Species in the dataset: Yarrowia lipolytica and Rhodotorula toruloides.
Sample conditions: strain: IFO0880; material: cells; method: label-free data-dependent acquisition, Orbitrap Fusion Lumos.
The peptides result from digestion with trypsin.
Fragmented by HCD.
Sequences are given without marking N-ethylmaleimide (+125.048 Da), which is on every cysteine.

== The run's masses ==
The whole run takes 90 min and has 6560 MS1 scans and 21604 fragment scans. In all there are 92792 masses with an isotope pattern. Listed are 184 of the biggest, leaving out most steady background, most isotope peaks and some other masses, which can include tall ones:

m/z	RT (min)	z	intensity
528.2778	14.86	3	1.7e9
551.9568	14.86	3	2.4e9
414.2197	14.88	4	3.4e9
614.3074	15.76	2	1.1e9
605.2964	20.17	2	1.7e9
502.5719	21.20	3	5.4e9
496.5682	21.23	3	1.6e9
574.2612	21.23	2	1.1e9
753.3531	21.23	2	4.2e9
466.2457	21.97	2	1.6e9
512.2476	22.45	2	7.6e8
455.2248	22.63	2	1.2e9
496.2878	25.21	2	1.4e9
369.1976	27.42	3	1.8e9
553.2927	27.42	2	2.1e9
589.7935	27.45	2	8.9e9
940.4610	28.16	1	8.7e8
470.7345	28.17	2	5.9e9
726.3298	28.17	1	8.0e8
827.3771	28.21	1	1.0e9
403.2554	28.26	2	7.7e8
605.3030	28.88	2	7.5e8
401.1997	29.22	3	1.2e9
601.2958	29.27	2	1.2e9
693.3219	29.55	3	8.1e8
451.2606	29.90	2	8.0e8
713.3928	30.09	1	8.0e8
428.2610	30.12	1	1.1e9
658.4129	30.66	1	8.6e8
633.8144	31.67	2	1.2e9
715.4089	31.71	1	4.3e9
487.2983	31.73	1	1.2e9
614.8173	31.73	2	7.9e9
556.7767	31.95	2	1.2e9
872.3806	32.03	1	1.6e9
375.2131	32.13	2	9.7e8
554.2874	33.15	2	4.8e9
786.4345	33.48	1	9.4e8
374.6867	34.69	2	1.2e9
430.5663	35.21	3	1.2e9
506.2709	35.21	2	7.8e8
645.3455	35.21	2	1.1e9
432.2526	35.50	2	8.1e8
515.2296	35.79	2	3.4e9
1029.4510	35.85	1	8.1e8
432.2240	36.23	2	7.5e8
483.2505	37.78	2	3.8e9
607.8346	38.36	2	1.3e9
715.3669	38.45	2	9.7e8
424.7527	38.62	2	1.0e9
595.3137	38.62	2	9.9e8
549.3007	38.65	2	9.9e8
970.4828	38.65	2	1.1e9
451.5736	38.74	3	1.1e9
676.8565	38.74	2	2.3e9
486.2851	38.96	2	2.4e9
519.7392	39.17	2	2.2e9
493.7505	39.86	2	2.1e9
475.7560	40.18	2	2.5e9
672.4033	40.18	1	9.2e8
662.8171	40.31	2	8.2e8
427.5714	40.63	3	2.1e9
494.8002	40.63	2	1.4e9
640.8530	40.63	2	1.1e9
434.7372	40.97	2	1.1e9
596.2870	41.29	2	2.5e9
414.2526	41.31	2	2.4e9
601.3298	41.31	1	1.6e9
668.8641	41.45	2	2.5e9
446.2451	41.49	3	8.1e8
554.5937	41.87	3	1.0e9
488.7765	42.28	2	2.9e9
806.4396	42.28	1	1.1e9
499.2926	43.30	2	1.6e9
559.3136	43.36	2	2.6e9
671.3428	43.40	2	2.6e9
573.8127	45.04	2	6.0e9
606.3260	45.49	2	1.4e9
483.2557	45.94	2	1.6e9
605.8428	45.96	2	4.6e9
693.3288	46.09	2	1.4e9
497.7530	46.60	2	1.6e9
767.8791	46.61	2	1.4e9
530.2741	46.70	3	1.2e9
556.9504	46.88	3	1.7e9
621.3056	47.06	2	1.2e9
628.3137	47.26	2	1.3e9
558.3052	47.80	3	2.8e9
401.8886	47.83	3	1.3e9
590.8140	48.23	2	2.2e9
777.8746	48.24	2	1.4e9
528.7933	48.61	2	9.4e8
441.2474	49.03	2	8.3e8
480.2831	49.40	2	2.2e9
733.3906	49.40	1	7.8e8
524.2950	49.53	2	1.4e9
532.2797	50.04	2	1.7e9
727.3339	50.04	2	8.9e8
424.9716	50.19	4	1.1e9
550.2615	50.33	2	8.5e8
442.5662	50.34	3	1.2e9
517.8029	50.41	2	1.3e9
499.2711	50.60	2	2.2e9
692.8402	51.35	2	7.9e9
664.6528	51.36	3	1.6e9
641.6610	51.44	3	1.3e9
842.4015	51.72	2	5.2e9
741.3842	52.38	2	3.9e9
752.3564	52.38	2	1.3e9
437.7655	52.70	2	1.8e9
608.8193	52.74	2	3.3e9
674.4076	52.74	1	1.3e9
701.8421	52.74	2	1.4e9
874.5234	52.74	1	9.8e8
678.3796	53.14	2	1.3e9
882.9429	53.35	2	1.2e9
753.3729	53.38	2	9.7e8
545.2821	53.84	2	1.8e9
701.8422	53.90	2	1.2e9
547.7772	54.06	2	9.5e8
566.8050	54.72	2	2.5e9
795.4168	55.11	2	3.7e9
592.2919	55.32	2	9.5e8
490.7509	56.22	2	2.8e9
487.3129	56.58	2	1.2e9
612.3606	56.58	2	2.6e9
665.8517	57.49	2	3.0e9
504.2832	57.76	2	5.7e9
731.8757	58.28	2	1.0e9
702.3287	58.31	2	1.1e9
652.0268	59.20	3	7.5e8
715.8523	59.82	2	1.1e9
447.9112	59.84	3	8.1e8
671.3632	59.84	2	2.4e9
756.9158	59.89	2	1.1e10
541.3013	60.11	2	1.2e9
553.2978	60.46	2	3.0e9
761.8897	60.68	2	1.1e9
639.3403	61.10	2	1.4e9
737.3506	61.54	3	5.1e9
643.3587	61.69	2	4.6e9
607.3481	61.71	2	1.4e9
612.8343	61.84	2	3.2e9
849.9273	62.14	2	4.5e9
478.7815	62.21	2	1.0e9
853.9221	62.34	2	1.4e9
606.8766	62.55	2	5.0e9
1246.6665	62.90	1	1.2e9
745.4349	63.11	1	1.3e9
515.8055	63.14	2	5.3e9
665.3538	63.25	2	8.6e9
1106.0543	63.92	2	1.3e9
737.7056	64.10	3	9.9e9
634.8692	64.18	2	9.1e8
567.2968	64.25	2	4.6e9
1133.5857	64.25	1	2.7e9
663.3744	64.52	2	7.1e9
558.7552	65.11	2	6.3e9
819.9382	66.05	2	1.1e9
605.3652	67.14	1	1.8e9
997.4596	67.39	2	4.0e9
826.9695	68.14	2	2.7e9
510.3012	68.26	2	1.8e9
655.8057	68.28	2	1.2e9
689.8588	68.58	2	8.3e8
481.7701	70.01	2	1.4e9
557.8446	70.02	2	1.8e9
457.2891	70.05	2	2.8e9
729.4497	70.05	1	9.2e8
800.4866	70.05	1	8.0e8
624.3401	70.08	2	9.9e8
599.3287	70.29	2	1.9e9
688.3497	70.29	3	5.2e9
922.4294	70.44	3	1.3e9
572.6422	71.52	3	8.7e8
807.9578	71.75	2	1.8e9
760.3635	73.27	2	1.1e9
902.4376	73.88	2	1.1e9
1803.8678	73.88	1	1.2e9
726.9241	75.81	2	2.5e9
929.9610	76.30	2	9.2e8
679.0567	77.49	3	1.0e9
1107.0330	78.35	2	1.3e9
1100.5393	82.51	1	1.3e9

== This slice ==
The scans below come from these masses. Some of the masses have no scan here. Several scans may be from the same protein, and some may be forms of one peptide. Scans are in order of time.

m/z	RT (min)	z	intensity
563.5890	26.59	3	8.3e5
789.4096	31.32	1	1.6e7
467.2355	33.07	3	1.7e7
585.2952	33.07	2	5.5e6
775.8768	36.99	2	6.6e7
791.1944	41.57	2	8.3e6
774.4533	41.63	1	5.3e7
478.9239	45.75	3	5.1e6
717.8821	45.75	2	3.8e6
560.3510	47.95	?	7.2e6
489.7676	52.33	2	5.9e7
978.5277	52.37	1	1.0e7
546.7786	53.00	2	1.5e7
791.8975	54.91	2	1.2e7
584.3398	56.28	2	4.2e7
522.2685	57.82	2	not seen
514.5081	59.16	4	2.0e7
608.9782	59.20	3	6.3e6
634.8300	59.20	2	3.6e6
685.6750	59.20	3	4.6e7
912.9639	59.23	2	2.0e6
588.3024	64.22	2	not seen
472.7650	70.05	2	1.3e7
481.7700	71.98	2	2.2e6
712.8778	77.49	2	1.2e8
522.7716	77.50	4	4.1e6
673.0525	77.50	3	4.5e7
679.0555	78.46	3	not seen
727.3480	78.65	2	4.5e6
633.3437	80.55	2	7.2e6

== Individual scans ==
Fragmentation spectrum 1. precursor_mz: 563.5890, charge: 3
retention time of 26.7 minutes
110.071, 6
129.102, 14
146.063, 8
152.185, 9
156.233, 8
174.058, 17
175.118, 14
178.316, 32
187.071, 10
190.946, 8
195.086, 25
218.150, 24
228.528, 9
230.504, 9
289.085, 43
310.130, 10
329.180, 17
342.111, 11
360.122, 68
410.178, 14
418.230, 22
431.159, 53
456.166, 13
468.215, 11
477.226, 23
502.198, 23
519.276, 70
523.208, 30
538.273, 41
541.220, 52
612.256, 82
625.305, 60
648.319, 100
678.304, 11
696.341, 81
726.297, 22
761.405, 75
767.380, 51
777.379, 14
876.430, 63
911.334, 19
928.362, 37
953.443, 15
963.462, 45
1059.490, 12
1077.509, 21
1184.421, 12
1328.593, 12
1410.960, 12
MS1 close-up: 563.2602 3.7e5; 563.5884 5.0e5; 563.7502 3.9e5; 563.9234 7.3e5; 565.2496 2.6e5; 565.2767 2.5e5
Fragment ions: y2 +AK = 218.150, y4 +AE = 418.230, y5 +T = 519.276, y6 +E = 648.319, y7 +L = 761.405, y8 +D = 876.430, y9 +S = 963.462, y10 +N = 1077.509, b2 +GH = 195.086, b5 +AGS = 410.178, b6 +M = 541.220, b7 +A = 612.256, b8 +N = 726.297, b10 +SD = 928.362, y1-H2O = 129.102, y3-H2O = 329.180, y10-H2O = 1059.490, b6-H2O = 523.208, b10-NH3 = 911.334, b10-NH3(2+) = 456.166, imm H = 110.071
Peptide matches:
1. GHAGSMANSDLETAEAK, near certain

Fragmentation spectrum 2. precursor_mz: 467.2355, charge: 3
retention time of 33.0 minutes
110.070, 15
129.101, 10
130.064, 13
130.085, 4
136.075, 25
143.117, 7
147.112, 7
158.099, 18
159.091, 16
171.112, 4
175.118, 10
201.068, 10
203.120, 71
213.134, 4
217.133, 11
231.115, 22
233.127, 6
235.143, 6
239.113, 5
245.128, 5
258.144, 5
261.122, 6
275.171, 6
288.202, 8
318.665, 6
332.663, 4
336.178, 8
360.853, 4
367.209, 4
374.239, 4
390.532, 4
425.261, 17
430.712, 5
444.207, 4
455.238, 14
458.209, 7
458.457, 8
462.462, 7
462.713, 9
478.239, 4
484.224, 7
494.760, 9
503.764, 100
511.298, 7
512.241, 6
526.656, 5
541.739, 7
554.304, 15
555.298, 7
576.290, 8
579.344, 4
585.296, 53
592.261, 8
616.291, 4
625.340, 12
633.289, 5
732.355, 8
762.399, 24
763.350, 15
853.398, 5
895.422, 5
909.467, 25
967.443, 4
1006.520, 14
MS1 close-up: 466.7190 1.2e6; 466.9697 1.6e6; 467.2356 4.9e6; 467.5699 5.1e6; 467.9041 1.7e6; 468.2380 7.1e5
Fragment ions: y1 +K = 147.112, y2 +Q = 275.171, y3 +V = 374.239, y4 +H = 511.298, y7 +GGH = 762.399, y8 +F = 909.467, y8(2+) = 455.238, y9 +P = 1006.520, y9(2+) = 503.764, y9(3+) = 336.178, y10(2+) +Y = 585.296, y10(3+) = 390.532, b2 +MV = 231.115, y1-H2O = 129.101, y1-NH3 = 130.085, y2-NH3 = 258.144, a2 = 203.120, internal-PF-CO = 217.133, internal-YP-CO = 233.127, internal-PF = 245.128, internal-YP = 261.122, internal-PFGGHH = 633.289, imm H = 110.070, imm Y = 136.075
Peptide matches:
1. MVYPFGGHHVQK, near certain

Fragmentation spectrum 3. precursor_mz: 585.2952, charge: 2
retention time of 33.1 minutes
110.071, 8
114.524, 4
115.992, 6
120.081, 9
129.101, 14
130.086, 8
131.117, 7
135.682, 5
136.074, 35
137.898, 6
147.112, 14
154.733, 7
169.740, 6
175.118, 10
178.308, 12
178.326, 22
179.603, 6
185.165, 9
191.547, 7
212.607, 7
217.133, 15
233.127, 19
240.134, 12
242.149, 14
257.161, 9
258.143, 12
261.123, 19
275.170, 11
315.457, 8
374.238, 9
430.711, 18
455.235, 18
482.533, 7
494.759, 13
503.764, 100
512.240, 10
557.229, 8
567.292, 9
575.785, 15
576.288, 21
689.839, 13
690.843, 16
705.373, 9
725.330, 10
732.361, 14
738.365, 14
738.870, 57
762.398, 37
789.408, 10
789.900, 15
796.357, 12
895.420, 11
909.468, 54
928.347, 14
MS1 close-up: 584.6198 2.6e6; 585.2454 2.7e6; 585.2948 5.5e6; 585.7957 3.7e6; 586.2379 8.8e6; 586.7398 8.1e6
Against scan 2, the neutral mass is about 230.11 Da lighter. The two peak together, so the shorter may have broken off the longer in the ion source. The peaks in common include scan 2's y1, y2, y3, y7, y8, y8(2+) and y9(2+).
Fragment ions: y1 +K = 147.112, y2 +Q = 275.170, y3 +V = 374.238, y6 +GHH = 705.373, y7 +G = 762.398, y8 +F = 909.468, y8(2+) = 455.235, y9(2+) +P = 503.764, b2 +YP = 261.123, b7 = 796.357, b8 +V = 895.420, b9(2+) +Q = 512.240, y1-H2O = 129.101, y1-NH3 = 130.086, y2-H2O = 257.161, y2-NH3 = 258.143, a2 = 233.127, prec-H2O(2+) = 576.288, imm H = 110.071, imm F = 120.081, imm Y = 136.074
Peptide matches:
1. YPFGGHHVQK, near certain

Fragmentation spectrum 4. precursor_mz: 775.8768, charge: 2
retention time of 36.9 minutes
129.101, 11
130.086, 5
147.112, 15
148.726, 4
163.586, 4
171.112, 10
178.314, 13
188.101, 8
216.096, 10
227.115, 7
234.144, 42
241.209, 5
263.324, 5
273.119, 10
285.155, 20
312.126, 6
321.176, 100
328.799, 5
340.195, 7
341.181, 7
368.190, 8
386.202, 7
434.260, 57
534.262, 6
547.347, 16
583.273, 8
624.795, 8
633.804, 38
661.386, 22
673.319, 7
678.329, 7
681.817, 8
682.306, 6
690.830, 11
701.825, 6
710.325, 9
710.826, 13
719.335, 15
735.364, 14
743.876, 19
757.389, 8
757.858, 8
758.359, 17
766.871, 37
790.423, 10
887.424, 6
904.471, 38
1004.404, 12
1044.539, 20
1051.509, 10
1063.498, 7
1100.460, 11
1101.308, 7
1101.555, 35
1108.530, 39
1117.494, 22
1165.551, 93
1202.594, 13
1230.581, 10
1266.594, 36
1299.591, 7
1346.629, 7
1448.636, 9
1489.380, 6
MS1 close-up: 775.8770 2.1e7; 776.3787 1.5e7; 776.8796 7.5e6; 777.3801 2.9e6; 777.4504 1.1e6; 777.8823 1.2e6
Fragment ions: y1 +K = 147.112, y2 +S = 234.144, y3 +S = 321.176, y4 +L = 434.260, y5 +I = 547.347, y6 +N = 661.386, y7 +E = 790.423, y8 +N = 904.471, y9 +M[+15.9949] = 1051.509, y10 +G = 1108.530, y11 +G = 1165.551, y11(2+) = 583.273, y12 +T = 1266.594, y12(2+) = 633.804, y13(2+) +N = 690.830, y14(2+) +G = 719.335, b2 +IG = 171.112, b3 +N = 285.155, b4 +T = 386.202, b10 = 1004.404, b11 +I = 1117.494, b12 +L = 1230.581, y1-H2O = 129.101, y1-NH3 = 130.086, y11-CH4SO = 1101.555, y12-CH4SO = 1202.594, y12-H2O(2+) = 624.795, y13-H2O(2+) = 681.817, y13-NH3(2+) = 682.306, y14-H2O(2+) = 710.325, y14-NH3(2+) = 710.826, b4-H2O = 368.190, b11-NH3 = 1100.460, b13-H2O = 1299.591, prec-CH4SO(2+) = 743.876, prec-H2O(2+) = 766.871, internal-NT-CO = 188.101, internal-NT = 216.096, internal-GNT = 273.119
Peptide matches:
1. IGNTGGM[+15.9949]NENILSSK, near certain

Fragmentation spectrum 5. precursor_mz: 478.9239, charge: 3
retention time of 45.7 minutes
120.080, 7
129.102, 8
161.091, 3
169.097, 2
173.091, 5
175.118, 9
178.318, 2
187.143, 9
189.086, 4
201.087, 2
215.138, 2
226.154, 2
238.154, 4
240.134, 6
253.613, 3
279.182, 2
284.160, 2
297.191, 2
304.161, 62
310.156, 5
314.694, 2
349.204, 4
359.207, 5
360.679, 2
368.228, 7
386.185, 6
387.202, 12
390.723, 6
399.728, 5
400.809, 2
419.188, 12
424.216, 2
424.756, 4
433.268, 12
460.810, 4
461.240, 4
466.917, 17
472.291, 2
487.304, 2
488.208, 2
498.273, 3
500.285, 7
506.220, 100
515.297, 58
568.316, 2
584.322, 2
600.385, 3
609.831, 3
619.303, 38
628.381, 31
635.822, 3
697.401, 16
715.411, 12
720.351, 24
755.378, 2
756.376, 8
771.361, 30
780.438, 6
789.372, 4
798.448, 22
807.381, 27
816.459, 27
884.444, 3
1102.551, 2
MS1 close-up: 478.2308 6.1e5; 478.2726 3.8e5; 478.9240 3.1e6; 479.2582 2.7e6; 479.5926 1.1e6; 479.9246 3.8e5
Fragment ions: y1 +R = 175.118, y2 +E = 304.161, y3 +D = 419.188, y4 +S = 506.220, y4(2+) = 253.613, y5 +I = 619.303, y5(2+) = 310.156, y6 +T = 720.351, y6(2+) = 360.679, y7 +S = 807.381, b2 +KP = 226.154, b3 +A = 297.191, b4 +A = 368.228, b5 +F = 515.297, b6 +I = 628.381, b6(2+) = 314.694, b7 +S = 715.411, b8 +T = 816.459, y4-H2O = 488.208, y7-H2O = 789.372, b3-H2O = 279.182, b5-NH3 = 498.273, b7-H2O = 697.401, b7-H2O(2+) = 349.204, b8-H2O = 798.448, b8-H2O(2+) = 399.728, a5 = 487.304, a6 = 600.385, internal-ST-CO = 161.091, internal-PA = 169.097, internal-TI-CO = 187.143, internal-ST = 189.086, internal-TI = 215.138, internal-PAA = 240.134, internal-PAAF = 387.202, internal-PAAFI = 500.285, imm F = 120.080
Peptide matches:
1. KPAAFISTISDER, near certain

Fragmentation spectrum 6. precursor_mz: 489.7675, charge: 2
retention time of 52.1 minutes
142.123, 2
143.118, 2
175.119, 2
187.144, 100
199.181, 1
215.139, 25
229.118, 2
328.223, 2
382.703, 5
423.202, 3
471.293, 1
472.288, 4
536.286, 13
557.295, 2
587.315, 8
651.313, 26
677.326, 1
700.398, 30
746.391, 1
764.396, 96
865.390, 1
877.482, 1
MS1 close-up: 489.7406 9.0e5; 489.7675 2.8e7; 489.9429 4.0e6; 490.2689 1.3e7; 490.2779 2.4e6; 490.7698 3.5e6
Fragment ions: y1 +R = 175.119, y3 +M[+15.9949]T = 423.202, y4 +L = 536.286, y5 +D = 651.313, y6 +L = 764.396, y6(2+) = 382.703, y7 +I = 877.482, b2 +TI = 215.139, b3 +L = 328.223, y4-CH4SO = 472.288, y5-CH4SO = 587.315, y6-CH4SO = 700.398, y6-H2O = 746.391, a2 = 187.144, internal-LD = 229.118
Peptide matches:
1. TILDLM[+15.9949]TR, near certain

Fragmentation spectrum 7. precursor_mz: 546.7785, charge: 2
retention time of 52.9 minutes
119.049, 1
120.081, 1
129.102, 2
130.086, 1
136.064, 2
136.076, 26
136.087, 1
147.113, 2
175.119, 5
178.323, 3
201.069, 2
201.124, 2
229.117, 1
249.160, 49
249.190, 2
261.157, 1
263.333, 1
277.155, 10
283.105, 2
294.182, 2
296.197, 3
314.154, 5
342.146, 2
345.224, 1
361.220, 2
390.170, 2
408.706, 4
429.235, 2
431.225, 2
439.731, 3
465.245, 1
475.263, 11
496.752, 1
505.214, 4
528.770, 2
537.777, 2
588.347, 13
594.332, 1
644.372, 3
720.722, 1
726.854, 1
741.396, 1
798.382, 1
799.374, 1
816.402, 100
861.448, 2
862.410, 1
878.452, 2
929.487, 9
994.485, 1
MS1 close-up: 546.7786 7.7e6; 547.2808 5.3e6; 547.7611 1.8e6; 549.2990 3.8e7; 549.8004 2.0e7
Fragment ions: y1 +R = 175.119, y3 +SV = 361.220, y4 +N = 475.263, y5 +I = 588.347, y6 +C = 816.402, y6(2+) = 408.706, y7 +I = 929.487, y7(2+) = 465.245, b2 +YI = 277.155, b3 +C = 505.214, y6-NH3 = 799.374, a2 = 249.160, prec-H2O(2+) = 537.777, internal-IC-CO = 314.154, internal-IC = 342.146, imm Y = 136.076
Peptide matches:
1. YICINSVR, near certain

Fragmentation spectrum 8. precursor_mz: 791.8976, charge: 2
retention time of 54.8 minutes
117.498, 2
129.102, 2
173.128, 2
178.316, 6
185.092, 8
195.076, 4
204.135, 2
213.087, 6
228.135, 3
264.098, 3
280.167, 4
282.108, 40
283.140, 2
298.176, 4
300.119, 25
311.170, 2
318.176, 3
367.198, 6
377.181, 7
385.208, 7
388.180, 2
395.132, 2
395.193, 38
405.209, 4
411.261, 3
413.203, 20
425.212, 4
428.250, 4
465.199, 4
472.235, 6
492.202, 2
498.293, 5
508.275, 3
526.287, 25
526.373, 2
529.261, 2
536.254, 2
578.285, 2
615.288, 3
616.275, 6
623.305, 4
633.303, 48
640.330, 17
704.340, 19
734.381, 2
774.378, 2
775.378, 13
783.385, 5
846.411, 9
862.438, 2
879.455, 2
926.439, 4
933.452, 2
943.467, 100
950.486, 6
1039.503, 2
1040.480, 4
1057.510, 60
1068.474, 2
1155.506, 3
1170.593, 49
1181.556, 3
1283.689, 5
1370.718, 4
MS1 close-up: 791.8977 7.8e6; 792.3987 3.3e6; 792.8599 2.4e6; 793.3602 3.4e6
Fragment ions: y2 +GK = 204.135, y3 +N = 318.176, y4 +S = 405.209, y5 +M = 536.254, y6 +P = 633.303, y7 +A = 704.340, y8 +A = 775.378, y9 +A = 846.411, y10 +P = 943.467, y10(2+) = 472.235, y11 +N = 1057.510, y11(2+) = 529.261, y12 +I = 1170.593, y13 +I = 1283.689, y14 +S = 1370.718, y15(2+) +P = 734.381, b2 +DP = 213.087, b3 +S = 300.119, b4 +I = 413.203, b5 +I = 526.287, b6 +N = 640.330, b9 +PAA = 879.455, b10 +A = 950.486, y1-H2O = 129.102, y4-NH3 = 388.180, y6-H2O = 615.288, y6-NH3 = 616.275, y10-NH3 = 926.439, y11-H2O = 1039.503, y11-NH3 = 1040.480, b2-H2O = 195.076, b3-H2O = 282.108, b4-H2O = 395.193, b5-H2O = 508.275, b6-NH3 = 623.305, b9-NH3 = 862.438, a2 = 185.092, a4 = 385.208, a5 = 498.293, prec-NH3(2+) = 783.385, internal-IN = 228.135, internal-PSI-H2O = 280.167, internal-NPA = 283.140, internal-PSI = 298.176, internal-PAAA = 311.170, internal-PSII = 411.261, internal-SIIN = 428.250
Peptide matches:
1. DPSIINPAAAPMSNGK, near certain

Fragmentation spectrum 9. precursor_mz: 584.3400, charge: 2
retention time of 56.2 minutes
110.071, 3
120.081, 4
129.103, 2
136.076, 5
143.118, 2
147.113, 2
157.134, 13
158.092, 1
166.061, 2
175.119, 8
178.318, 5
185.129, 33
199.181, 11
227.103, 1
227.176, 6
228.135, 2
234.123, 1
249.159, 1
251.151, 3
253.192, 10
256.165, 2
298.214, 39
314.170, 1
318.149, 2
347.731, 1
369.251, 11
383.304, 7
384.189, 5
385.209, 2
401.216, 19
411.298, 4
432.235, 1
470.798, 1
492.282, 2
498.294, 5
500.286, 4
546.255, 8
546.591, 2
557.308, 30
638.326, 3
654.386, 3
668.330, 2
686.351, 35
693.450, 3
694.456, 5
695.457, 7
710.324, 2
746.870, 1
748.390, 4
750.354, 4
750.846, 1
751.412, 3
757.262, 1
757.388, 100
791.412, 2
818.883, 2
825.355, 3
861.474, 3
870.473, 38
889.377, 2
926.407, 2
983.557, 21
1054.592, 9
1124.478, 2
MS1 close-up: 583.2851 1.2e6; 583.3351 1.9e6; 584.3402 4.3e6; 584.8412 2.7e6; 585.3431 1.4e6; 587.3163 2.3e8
Fragment ions: y1 +R = 175.119, y3 +PE = 401.216, y4 +V = 500.286, y5 +G = 557.308, y6 +E = 686.351, y7 +A = 757.388, y8 +I = 870.473, y9 +L = 983.557, y9(2+) = 492.282, y10 +A = 1054.592, b2 +IA = 185.129, b3 +L = 298.214, b4 +I = 411.298, y1-NH3 = 158.092, y3-NH3 = 384.189, a2 = 157.134, a4 = 383.304, internal-LI-CO = 199.181, internal-PE = 227.103, internal-LI = 227.176, internal-IAE = 314.170, internal-ALIA = 369.251
Peptide matches:
1. IALIAEGVPER, very likely
2. IAIIAEGVPER, long shot

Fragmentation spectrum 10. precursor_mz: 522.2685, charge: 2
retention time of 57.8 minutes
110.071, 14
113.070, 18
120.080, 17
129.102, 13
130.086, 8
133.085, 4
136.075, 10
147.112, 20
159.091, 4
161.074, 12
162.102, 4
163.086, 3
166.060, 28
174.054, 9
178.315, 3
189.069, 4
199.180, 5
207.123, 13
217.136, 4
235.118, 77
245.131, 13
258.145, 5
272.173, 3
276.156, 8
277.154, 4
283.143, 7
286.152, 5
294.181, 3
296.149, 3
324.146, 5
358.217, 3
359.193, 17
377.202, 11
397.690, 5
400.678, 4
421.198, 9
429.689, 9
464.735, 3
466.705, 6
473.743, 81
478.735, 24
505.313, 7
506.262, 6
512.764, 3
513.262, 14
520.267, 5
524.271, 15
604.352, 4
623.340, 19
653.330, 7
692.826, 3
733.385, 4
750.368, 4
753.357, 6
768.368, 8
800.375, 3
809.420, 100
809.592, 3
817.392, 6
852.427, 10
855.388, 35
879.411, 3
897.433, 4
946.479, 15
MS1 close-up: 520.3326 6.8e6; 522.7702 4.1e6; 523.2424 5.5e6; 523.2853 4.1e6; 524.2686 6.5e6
Fragment ions: y1 +K = 147.112, y2 +E = 276.156, y3 +T = 377.202, y4 +F = 524.271, y5 +V = 623.340, y6 +W = 809.420, y7 +H = 946.479, y7(2+) = 473.743, b2 +PH = 235.118, b3 +W = 421.198, b4 +V = 520.267, b7 +FTE = 897.433, y1-H2O = 129.102, y1-NH3 = 130.086, y2-H2O = 258.145, y3-H2O = 359.193, y4-H2O = 506.262, y7-H2O(2+) = 464.735, b6-H2O = 750.368, b7-H2O = 879.411, a2 = 207.123, prec-H2O(2+) = 513.262, internal-HW-CO = 296.149, internal-HW = 324.146, imm H = 110.071, imm F = 120.080, imm W = 159.091
Peptide matches:
1. PHWVFTEK, near certain

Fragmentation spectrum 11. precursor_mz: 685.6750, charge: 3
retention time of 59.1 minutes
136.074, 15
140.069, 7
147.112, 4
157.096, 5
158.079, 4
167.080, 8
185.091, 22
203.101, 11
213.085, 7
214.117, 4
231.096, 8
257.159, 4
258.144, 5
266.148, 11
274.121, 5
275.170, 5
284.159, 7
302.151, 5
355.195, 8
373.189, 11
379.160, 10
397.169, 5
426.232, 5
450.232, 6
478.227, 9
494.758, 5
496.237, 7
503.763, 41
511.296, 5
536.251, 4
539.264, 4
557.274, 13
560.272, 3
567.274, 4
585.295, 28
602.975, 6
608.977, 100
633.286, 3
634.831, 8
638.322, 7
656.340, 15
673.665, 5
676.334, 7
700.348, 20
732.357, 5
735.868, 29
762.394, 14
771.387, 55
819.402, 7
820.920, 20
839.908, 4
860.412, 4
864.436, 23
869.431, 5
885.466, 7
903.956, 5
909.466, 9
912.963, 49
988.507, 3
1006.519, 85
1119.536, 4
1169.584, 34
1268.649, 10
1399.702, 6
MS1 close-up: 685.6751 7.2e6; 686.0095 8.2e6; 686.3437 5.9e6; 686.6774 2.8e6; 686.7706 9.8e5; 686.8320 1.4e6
Relative to scan 2, the neutral mass is about 655.32 Da heavier. The peaks in common include scan 2's y1, y2, y4, y7, y8, y9 and y9(2+). Shifted by that mass, divided by the ion's charge: scan 2's y10(2+) to 912.963 (y17(2+) here), y10(3+) to 608.977 (y17(3+) here).
Fragment ions: y1 +K = 147.112, y2 +Q = 275.170, y4 +HV = 511.296, y7 +GGH = 762.394, y8 +F = 909.466, y9 +P = 1006.519, y9(2+) = 503.763, y10 +Y = 1169.584, y11 +V = 1268.649, y11(2+) = 634.831, y12 +M = 1399.702, y12(2+) = 700.348, y13(2+) +A = 735.868, y14(2+) +A = 771.387, y15(2+) +V = 820.920, y16(2+) +S = 864.436, y17(2+) +P = 912.963, y17(3+) = 608.977, b2 +ET = 231.096, y2-H2O = 257.159, y2-NH3 = 258.144, y7-NH3(2+) = 373.189, y17-H2O(2+) = 903.956, b2-H2O = 213.085, b4-H2O = 397.169, b5-H2O = 496.237, b6-H2O = 567.274, a2 = 203.101, internal-PS-CO = 157.096, internal-PS-H2O = 167.080, internal-PS = 185.091, internal-PSV-H2O = 266.148, internal-AAM = 274.121, internal-PSV = 284.159, internal-AMV = 302.151, internal-PSVA = 355.195, internal-PSVAA = 426.232, internal-PSVAAM = 557.274, internal-PFGGHH = 633.286, imm Y = 136.074
Peptide matches:
1. ETPSVAAMVYPFGGHHVQK, near certain

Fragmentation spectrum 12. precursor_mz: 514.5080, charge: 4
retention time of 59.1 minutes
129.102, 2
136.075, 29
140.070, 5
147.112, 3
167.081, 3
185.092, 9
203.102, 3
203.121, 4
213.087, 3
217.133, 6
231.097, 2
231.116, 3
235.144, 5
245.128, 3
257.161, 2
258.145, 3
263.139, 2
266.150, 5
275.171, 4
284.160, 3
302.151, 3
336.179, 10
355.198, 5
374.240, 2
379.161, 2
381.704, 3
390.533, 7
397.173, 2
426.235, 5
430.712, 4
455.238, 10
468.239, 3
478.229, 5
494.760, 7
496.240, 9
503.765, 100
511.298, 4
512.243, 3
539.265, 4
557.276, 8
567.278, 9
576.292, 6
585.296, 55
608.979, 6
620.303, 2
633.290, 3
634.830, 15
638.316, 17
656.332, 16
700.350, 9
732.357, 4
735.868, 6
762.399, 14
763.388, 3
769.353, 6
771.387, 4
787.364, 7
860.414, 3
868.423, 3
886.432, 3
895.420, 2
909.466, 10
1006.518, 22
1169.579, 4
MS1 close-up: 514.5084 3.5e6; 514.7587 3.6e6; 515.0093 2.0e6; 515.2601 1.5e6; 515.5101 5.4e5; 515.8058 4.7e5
Same neutral mass as scan 11, in a different charge state and at about the same time. Shared peaks include scan 11's y9, y9(2+), y10, y11(2+), y12(2+), y13(2+), y14(2+) and y17(3+).
Fragment ions: y1 +K = 147.112, y2 +Q = 275.171, y3 +V = 374.240, y4 +H = 511.298, y7 +GGH = 762.399, y7(2+) = 381.704, y8 +F = 909.466, y8(2+) = 455.238, y9 +P = 1006.518, y9(2+) = 503.765, y9(3+) = 336.179, y10 +Y = 1169.579, y10(3+) = 390.533, y11(2+) +V = 634.830, y12(2+) +M = 700.350, y13(2+) +A = 735.868, y14(2+) +A = 771.387, y17(3+) +PSV = 608.979, b2 +ET = 231.097, b8 = 787.364, b9 +V = 886.432, y1-H2O = 129.102, y2-H2O = 257.161, y2-NH3 = 258.145, b2-H2O = 213.087, b4-H2O = 397.173, b5-H2O = 496.240, b6-H2O = 567.278, b7-H2O = 638.316, b8-H2O = 769.353, b9-H2O = 868.423, a2 = 203.102, internal-PS-H2O = 167.081, internal-PS = 185.092, internal-MV-CO = 203.121, internal-PF-CO = 217.133, internal-MV = 231.116, internal-VY-CO = 235.144, internal-PF = 245.128, internal-VY = 263.139, internal-PSV-H2O = 266.150, internal-PSV = 284.160, internal-AMV = 302.151, internal-PSVA = 355.198, internal-PSVAA = 426.235, internal-PSVAAM = 557.276, internal-PFGGHH = 633.290, imm Y = 136.075
Peptide matches:
1. ETPSVAAMVYPFGGHHVQK, near certain

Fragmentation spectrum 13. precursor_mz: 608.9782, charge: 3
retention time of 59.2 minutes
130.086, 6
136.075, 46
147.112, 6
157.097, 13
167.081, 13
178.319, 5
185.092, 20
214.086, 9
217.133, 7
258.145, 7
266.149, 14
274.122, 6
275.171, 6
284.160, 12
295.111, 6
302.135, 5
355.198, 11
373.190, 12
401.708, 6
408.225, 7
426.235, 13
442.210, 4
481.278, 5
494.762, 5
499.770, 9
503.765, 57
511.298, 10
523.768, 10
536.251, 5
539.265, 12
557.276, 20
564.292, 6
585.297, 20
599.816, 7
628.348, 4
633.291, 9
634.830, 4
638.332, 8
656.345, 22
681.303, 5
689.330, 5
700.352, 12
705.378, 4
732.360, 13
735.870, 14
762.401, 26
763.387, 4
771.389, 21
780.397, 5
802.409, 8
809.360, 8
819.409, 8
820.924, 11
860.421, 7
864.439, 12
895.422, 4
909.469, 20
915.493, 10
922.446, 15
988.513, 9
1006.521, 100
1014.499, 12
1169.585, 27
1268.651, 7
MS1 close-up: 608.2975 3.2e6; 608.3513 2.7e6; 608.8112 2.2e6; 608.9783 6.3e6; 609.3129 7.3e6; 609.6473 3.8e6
Against scan 12, this peptide measures about 230.09 Da lighter. Shared peaks include that scan's y8, y9, y9(2+), y10, y11(2+), y12(2+), y13(2+) and y14(2+). Moved by the same mass: scan 12's b8 to 557.276 (b6 here), b9 to 656.345 (b7 here).
Fragment ions: y1 +K = 147.112, y2 +Q = 275.171, y4 +HV = 511.298, y6 +GH = 705.378, y7 +G = 762.401, y8 +F = 909.469, y9 +P = 1006.521, y9(2+) = 503.765, y10 +Y = 1169.585, y10(2+) = 585.297, y11 +V = 1268.651, y11(2+) = 634.830, y12(2+) +M = 700.352, y13(2+) +A = 735.870, y14(2+) +A = 771.389, y15(2+) +V = 820.924, y16(2+) +S = 864.439, b2 +PS = 185.092, b3 +V = 284.160, b4 +A = 355.198, b5 +A = 426.235, b6 +M = 557.276, b7 +V = 656.345, b8 +Y = 819.409, y1-NH3 = 130.086, y2-NH3 = 258.145, y7-NH3(2+) = 373.190, b2-H2O = 167.081, b3-H2O = 266.149, b5-H2O = 408.225, b6-H2O = 539.265, b7-H2O = 638.332, a2 = 157.097, a7 = 628.348, internal-AAM = 274.122, internal-PFGGHH = 633.291, imm Y = 136.075
Peptide matches:
1. PSVAAMVYPFGGHHVQK, near certain

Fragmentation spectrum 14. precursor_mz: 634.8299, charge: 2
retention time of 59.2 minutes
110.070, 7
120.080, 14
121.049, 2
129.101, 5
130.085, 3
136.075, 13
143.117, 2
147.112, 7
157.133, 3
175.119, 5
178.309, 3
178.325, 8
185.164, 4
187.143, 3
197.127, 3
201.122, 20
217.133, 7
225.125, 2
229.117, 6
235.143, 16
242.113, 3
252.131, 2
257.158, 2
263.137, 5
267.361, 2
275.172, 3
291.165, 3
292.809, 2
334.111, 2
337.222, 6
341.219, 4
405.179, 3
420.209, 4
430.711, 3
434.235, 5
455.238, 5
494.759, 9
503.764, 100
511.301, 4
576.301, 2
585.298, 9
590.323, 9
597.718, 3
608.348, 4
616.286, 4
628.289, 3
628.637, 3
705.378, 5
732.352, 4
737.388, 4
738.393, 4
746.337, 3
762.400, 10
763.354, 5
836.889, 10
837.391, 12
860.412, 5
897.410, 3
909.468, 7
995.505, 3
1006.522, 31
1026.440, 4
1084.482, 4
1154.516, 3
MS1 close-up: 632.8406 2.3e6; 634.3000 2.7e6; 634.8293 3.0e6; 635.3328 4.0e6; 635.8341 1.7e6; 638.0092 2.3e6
Compared with scan 3, the neutral mass is about 99.07 Da heavier. The peaks in common include that scan's y1, y2, y6, y7, y8, y8(2+) and y9(2+).
Fragment ions: y1 +K = 147.112, y2 +Q = 275.172, y4 +HV = 511.301, y6 +GH = 705.378, y7 +G = 762.400, y8 +F = 909.468, y8(2+) = 455.238, y9 +P = 1006.522, y9(2+) = 503.764, y10(2+) +Y = 585.298, b2 +VY = 263.137, y1-H2O = 129.101, y1-NH3 = 130.085, y2-H2O = 257.158, a2 = 235.143, imm H = 110.070, imm F = 120.080, imm Y = 136.075
Peptide matches:
1. VYPFGGHHVQK, near certain

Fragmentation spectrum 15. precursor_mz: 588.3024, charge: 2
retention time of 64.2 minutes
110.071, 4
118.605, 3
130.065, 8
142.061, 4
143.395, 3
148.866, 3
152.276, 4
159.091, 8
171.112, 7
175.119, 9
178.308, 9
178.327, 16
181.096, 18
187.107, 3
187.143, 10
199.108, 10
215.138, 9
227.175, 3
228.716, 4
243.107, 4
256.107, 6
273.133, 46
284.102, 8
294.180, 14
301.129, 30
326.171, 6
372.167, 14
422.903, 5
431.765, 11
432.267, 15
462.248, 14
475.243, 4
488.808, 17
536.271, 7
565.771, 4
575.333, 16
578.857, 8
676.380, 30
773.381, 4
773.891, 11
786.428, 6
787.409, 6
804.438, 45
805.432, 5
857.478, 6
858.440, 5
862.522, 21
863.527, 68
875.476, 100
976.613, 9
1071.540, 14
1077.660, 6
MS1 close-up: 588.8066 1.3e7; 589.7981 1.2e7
Fragment ions: y1 +R = 175.119, y4 +GMV = 462.248, y5 +L = 575.333, y6 +T = 676.380, y7 +Q = 804.438, y8 +A = 875.476, b2 +NW = 301.129, b3 +A = 372.167, y7-H2O = 786.428, y7-NH3 = 787.409, b2-NH3 = 284.102, a2 = 273.133, internal-LG = 171.112, internal-TL-CO = 187.143, internal-TL = 215.138, imm W = 159.091
Peptide matches:
1. NWAQTLGMVR, near certain

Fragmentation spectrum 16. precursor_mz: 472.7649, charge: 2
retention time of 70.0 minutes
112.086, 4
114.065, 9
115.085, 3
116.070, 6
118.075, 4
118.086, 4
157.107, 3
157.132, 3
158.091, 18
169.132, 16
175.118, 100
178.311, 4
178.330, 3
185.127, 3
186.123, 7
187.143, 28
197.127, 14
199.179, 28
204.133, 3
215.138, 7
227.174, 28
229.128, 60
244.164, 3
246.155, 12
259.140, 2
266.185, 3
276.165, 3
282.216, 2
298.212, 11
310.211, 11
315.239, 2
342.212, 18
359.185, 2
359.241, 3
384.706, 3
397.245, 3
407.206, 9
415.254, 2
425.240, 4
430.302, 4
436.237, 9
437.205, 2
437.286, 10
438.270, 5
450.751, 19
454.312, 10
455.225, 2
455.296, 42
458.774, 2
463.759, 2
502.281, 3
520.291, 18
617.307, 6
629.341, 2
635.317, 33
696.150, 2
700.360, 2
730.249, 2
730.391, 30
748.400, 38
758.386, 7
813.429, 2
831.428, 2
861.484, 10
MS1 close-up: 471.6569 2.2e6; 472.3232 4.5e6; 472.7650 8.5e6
Fragment ions: y1 +R = 175.118, y2 +T = 276.165, y3 +M = 407.206, y4 +L = 520.291, y5 +D = 635.317, y6 +L = 748.400, y7 +I = 861.484, b2 +T[-18.0106]I = 197.127, b3 +L = 310.211, b4 +D = 425.240, y1-H2O = 157.107, y1-NH3 = 158.091, y2-NH3 = 259.140, y4-H2O = 502.281, y5-H2O = 617.307, y6-H2O = 730.391, a2 = 169.132, a3 = 282.216, a4 = 397.245, prec-H2O(2+) = 463.759, internal-IL-CO = 199.179, internal-IL = 227.174, imm R-NH3 = 112.086
Peptide matches:
1. T[-18.0106]ILDLMTR, very likely

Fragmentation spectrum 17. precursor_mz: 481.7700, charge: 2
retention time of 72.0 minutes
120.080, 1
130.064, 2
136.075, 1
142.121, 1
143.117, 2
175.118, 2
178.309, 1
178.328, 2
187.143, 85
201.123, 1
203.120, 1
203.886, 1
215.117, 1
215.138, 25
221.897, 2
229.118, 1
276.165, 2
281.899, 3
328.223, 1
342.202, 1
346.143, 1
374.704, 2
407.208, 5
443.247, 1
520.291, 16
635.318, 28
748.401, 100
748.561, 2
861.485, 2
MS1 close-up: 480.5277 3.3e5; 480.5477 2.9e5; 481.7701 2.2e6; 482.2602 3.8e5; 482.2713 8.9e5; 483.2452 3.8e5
Compared with scan 6, the neutral mass is about 16.00 Da lighter. Shared peaks include that scan's b2, b3 and y1. Moved by the same mass, divided by the ion's charge: that scan's y3 to 407.208, y4 to 520.291, y5 to 635.318, y6 to 748.401, y6(2+) to 374.704.
Fragment ions: y1 +R = 175.118, y2 +T = 276.165, y3 +M = 407.208, y4 +L = 520.291, y5 +D = 635.318, y6 +L = 748.401, y6(2+) = 374.704, y7 +I = 861.485, b2 +TI = 215.138, b3 +L = 328.223, b4 +D = 443.247, a2 = 187.143, internal-LD-CO = 201.123, internal-LD = 229.118, internal-ILD = 342.202
Peptide matches:
1. TILDLMTR, near certain

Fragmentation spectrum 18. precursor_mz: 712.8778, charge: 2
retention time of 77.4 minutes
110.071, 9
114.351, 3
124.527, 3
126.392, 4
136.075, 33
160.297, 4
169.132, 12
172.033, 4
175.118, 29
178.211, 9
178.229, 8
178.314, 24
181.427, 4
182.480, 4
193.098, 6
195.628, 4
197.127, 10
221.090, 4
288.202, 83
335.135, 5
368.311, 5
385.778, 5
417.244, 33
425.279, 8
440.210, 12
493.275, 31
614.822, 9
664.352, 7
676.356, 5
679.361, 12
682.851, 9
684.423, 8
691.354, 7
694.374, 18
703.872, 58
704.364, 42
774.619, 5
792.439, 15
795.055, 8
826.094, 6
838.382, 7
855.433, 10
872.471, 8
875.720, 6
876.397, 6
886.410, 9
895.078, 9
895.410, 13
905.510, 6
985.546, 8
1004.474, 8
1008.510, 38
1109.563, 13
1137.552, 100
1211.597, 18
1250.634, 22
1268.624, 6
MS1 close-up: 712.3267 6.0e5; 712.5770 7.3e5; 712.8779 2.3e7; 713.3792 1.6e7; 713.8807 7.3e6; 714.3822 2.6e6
Fragment ions: y1 +R = 175.118, y2 +I = 288.202, y3 +E = 417.244, y7 = 872.471, y8 +L = 985.546, y8(2+) = 493.275, y11(2+) +GGE = 614.822, y12(2+) +V = 664.352, b2 +PV = 197.127, b5 +GGE = 440.210, b10 = 1008.510, b11 +E = 1137.552, b12 +I = 1250.634, y7-NH3 = 855.433, y11-NH3 = 1211.597, a2 = 169.132, a11 = 1109.563, prec-H2O(2+) = 703.872, prec-NH3(2+) = 704.364
Peptide matches:
1. PVGGELPSRDEIR, near certain

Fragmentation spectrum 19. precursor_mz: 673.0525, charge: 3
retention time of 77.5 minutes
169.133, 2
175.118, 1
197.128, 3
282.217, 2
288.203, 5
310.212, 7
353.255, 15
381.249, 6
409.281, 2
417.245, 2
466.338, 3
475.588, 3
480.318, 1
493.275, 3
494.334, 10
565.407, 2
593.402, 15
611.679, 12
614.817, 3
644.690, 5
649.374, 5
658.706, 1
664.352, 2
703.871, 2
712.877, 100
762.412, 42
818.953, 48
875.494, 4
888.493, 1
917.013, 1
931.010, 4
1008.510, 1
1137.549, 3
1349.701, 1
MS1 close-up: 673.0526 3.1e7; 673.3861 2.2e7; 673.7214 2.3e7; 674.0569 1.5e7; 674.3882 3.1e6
Compared with scan 18, this peptide measures about 592.39 Da heavier. The two peak together, so the shorter may have broken off the longer in the ion source. The peaks in common include scan 18's y1, y2, y3, y8(2+), y11(2+) and y12(2+).
Fragment ions: y1 +R = 175.118, y2 +I = 288.203, y3 +E = 417.245, y8(2+) = 493.275, y11(2+) +GGE = 614.817, y12(2+) +V = 664.352, y13(2+) +P = 712.877, y14(2+) +V = 762.412, y15(2+) +L = 818.953, y16(2+) +L = 875.494, y17(2+) +T[-18.0106] = 917.013, y17(3+) = 611.679, y18(3+) +L = 649.374, b4 = 381.249, b5 +L = 494.334, b6 +V = 593.402, y13-H2O(2+) = 703.871, a4 = 353.255, a5 = 466.338, a6 = 565.407, internal-LT[-18.0106]-CO = 169.133, internal-LT[-18.0106] = 197.128, internal-LT[-18.0106]L = 310.212, internal-T[-18.0106]LLV = 409.281
Peptide matches:
1. ALT[-18.0106]LLVPVGGELPSRDEIR, very likely

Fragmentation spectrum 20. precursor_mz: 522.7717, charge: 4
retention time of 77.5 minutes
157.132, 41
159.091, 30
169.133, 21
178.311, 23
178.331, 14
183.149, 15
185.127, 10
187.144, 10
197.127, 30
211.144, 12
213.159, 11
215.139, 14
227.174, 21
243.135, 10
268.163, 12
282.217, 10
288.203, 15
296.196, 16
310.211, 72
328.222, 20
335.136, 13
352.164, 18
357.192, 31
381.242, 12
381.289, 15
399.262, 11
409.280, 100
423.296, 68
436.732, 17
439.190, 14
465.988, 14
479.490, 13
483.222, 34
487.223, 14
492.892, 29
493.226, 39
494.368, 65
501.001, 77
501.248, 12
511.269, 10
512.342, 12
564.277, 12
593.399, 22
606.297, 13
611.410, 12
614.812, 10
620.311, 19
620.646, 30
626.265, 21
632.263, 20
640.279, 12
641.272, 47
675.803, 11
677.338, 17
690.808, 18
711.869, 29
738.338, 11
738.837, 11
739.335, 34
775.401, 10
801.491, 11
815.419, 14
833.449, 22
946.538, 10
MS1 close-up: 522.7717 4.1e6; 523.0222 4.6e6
Fragment ions: y2 +IR = 288.203, y6 = 775.401, y7(2+) +P = 436.732, y11(2+) = 641.272, y12(2+) +V = 690.808, y13(2+) +P = 739.335, y13(3+) = 493.226, b2 +AL = 185.127, b4 +TL = 399.262, b5 +L = 512.342, b6 +V = 611.410, y11-H2O(2+) = 632.263, b3-H2O = 268.163, b6-H2O = 593.399, a2 = 157.132, internal-VPV = 296.196, internal-LVP = 310.211, internal-LTL = 328.222, internal-LVPV = 409.280, internal-LLVP = 423.296
Peptide matches:
1. ALTLLVPVGGELPSRDEIR and an iron(III) ion in place of three protons (+52.911 Da), position not fixed by the fragments, very likely

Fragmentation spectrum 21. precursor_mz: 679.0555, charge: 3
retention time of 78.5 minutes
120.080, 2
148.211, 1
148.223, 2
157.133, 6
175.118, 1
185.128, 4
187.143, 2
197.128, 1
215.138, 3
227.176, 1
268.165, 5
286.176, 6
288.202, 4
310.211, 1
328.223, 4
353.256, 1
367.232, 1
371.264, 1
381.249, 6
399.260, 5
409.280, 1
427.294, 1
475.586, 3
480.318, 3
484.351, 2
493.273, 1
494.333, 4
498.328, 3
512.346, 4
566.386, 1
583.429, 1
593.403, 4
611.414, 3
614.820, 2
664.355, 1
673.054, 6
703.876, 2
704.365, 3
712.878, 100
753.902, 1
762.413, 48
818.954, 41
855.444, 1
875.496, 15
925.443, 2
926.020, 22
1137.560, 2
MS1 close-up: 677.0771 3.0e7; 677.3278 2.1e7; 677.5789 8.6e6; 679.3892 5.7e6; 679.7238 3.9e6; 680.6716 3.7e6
Compared with scan 19, the neutral mass is about 18.01 Da heavier. The peaks in common include that scan's y2, y8(2+), y11(2+), y12(2+), y13(2+), y14(2+), y15(2+) and y16(2+). Shifted by that mass, divided by the ion's charge: scan 19's b4 to 399.260, b5 to 512.346, b6 to 611.414, y17(2+) to 926.020.
Fragment ions: y1 +R = 175.118, y2 +I = 288.202, y8(2+) = 493.273, y11(2+) +GGE = 614.820, y12(2+) +V = 664.355, y13(2+) +P = 712.878, y14(2+) +V = 762.413, y15(2+) +L = 818.954, y16(2+) +L = 875.496, y17(2+) +T = 926.020, b2 +AL = 185.128, b3 +T = 286.176, b4 +L = 399.260, b5 +L = 512.346, b6 +V = 611.414, y13-H2O(2+) = 703.876, y13-NH3(2+) = 704.365, y14-NH3(2+) = 753.902, b3-H2O = 268.165, b4-H2O = 381.249, b5-H2O = 494.333, b6-H2O = 593.403, a2 = 157.133, a4 = 371.264, a5 = 484.351, prec-H2O(3+) = 673.054, internal-LT-CO = 187.143, internal-VP = 197.128, internal-LT = 215.138, internal-LL = 227.176, internal-LVP = 310.211, internal-LTL = 328.223, internal-LVPV = 409.280, internal-TLLV = 427.294
Peptide matches:
1. ALTLLVPVGGELPSRDEIR, near certain

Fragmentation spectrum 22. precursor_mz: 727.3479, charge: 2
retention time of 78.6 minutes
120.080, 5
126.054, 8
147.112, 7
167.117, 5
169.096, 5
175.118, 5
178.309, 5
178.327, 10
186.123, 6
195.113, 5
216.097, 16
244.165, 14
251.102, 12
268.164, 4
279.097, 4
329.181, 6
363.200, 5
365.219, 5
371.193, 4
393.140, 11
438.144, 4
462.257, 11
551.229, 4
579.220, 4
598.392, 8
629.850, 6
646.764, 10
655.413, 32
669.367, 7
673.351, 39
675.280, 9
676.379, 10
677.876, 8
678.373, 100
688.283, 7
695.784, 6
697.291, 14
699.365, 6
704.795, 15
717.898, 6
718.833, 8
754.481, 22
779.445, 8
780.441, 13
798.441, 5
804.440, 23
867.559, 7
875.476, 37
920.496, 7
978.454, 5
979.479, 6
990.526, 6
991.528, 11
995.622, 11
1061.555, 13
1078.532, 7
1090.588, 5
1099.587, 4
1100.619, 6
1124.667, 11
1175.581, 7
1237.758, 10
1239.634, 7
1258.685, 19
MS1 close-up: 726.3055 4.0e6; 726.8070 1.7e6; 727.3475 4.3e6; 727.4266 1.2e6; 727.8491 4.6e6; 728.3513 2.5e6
Compared with scan 15, the neutral mass is about 278.09 Da heavier. Recurring here: that scan's y1, y6, y7 and y8. Shifted by that mass: scan 15's b2 to 579.220 (b4 here).
Fragment ions: y1 +R = 175.118, y6 = 676.379, y7 +Q = 804.440, y8 +A = 875.476, y9 +W = 1061.555, b2 +DY = 279.097, b3 +N = 393.140, b4 +W = 579.220, a2 = 251.102, prec-NH3(2+) = 718.833
Peptide matches:
1. DYNWAQTLGMVR, near certain

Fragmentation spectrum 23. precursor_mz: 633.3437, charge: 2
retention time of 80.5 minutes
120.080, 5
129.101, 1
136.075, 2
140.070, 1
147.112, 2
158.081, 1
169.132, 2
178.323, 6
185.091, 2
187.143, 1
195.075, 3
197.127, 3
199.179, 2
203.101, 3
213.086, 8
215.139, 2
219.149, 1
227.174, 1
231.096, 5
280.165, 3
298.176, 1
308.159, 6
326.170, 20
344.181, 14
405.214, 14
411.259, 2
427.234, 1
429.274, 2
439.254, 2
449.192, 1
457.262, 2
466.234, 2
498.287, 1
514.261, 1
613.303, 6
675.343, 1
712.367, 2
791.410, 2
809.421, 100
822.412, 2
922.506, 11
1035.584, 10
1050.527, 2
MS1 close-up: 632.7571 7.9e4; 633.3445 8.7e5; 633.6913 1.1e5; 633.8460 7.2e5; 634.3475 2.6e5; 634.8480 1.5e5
Fragment ions: y1 +K = 147.112, y4 +TSM = 466.234, y5 +F = 613.303, y6 +V = 712.367, y7 +P = 809.421, y7(2+) = 405.214, y8 +L = 922.506, y9 +L = 1035.584, b2 +ET = 231.096, b3 +L = 344.181, b4 +L = 457.262, y1-H2O = 129.101, y7-H2O = 791.410, b2-H2O = 213.086, b3-H2O = 326.170, b4-H2O = 439.254, a2 = 203.101, internal-PV-CO = 169.132, internal-TL-CO = 187.143, internal-PV = 197.127, internal-LL-CO = 199.179, internal-TL = 215.139, internal-LL = 227.174, imm F = 120.080
Peptide matches:
1. ETLLPVFTSMK, near certain

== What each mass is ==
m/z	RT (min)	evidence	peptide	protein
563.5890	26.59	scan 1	GHAGSMANSDLETAEAK	ATP-citrate synthase (A0A0K3CJ29)
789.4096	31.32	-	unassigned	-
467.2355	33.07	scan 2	MVYPFGGHHVQK	ATP-citrate synthase (A0A0K3CJ29)
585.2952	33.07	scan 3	YPFGGHHVQK	ATP-citrate synthase (A0A0K3CJ29)
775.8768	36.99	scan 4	IGNTGGM[+15.9949]NENILSSK	ATP-citrate synthase (A0A0K3CJ29)
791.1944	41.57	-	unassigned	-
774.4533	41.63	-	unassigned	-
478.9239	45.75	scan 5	KPAAFISTISDER	ATP-citrate synthase (A0A0K3CJ29)
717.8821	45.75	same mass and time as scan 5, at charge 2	KPAAFISTISDER	ATP-citrate synthase (A0A0K3CJ29)
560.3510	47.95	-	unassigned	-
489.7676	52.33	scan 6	TILDLM[+15.9949]TR	ATP-citrate synthase (A0A0K3CJ29)
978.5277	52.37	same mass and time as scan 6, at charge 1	TILDLM[+15.9949]TR	ATP-citrate synthase (A0A0K3CJ29)
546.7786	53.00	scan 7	YICINSVR	ATP-citrate synthase (A0A0K3CJ29)
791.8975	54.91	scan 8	DPSIINPAAAPMSNGK	ATP-citrate synthase (A0A0K3CJ29)
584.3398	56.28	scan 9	IALIAEGVPER	ATP-citrate synthase (A0A0K3CJ29)
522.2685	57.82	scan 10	PHWVFTEK	ATP-citrate synthase (A0A0K3CJ29)
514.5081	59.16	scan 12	ETPSVAAMVYPFGGHHVQK	ATP-citrate synthase (A0A0K3CJ29)
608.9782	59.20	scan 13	PSVAAMVYPFGGHHVQK	ATP-citrate synthase (A0A0K3CJ29)
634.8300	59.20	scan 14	VYPFGGHHVQK	ATP-citrate synthase (A0A0K3CJ29)
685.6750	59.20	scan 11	ETPSVAAMVYPFGGHHVQK	ATP-citrate synthase (A0A0K3CJ29)
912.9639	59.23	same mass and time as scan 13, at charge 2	PSVAAMVYPFGGHHVQK	ATP-citrate synthase (A0A0K3CJ29)
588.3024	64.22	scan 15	NWAQTLGMVR	ATP-citrate synthase (A0A0K3CJ29)
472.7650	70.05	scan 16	T[-18.0106]ILDLMTR	ATP-citrate synthase (A0A0K3CJ29)
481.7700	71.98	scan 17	TILDLMTR	ATP-citrate synthase (A0A0K3CJ29)
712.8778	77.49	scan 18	PVGGELPSRDEIR	ATP-citrate synthase (A0A0K3CJ29)
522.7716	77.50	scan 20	ALTLLVPVGGELPSRDEIR, carrying an iron(III) ion in place of three protons (+52.911 Da) at an undetermined site	ATP-citrate synthase (A0A0K3CJ29)
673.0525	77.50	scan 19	ALT[-18.0106]LLVPVGGELPSRDEIR	ATP-citrate synthase (A0A0K3CJ29)
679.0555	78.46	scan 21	ALTLLVPVGGELPSRDEIR	ATP-citrate synthase (A0A0K3CJ29)
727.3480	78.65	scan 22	DYNWAQTLGMVR	ATP-citrate synthase (A0A0K3CJ29)
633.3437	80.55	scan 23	ETLLPVFTSMK	ATP-citrate synthase (A0A0K3CJ29)

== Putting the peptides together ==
- Scans 1, 2, 3, 4, 5, 6, 7, 8, 9, 10, 11, 12, 13, 14, 15, 16, 17, 18, 19, 20, 21, 22 and 23: 18 peptides of ATP-citrate synthase (FGENESH: predicted gene_11.31, A0A0K3CJ29). These scans cover residues 61-68, 134-141, 163-181, 260-275, 370-377, 572-590, 597-607, 644-654, 686-700, 809-825 and 874-898 of its 1157 residues.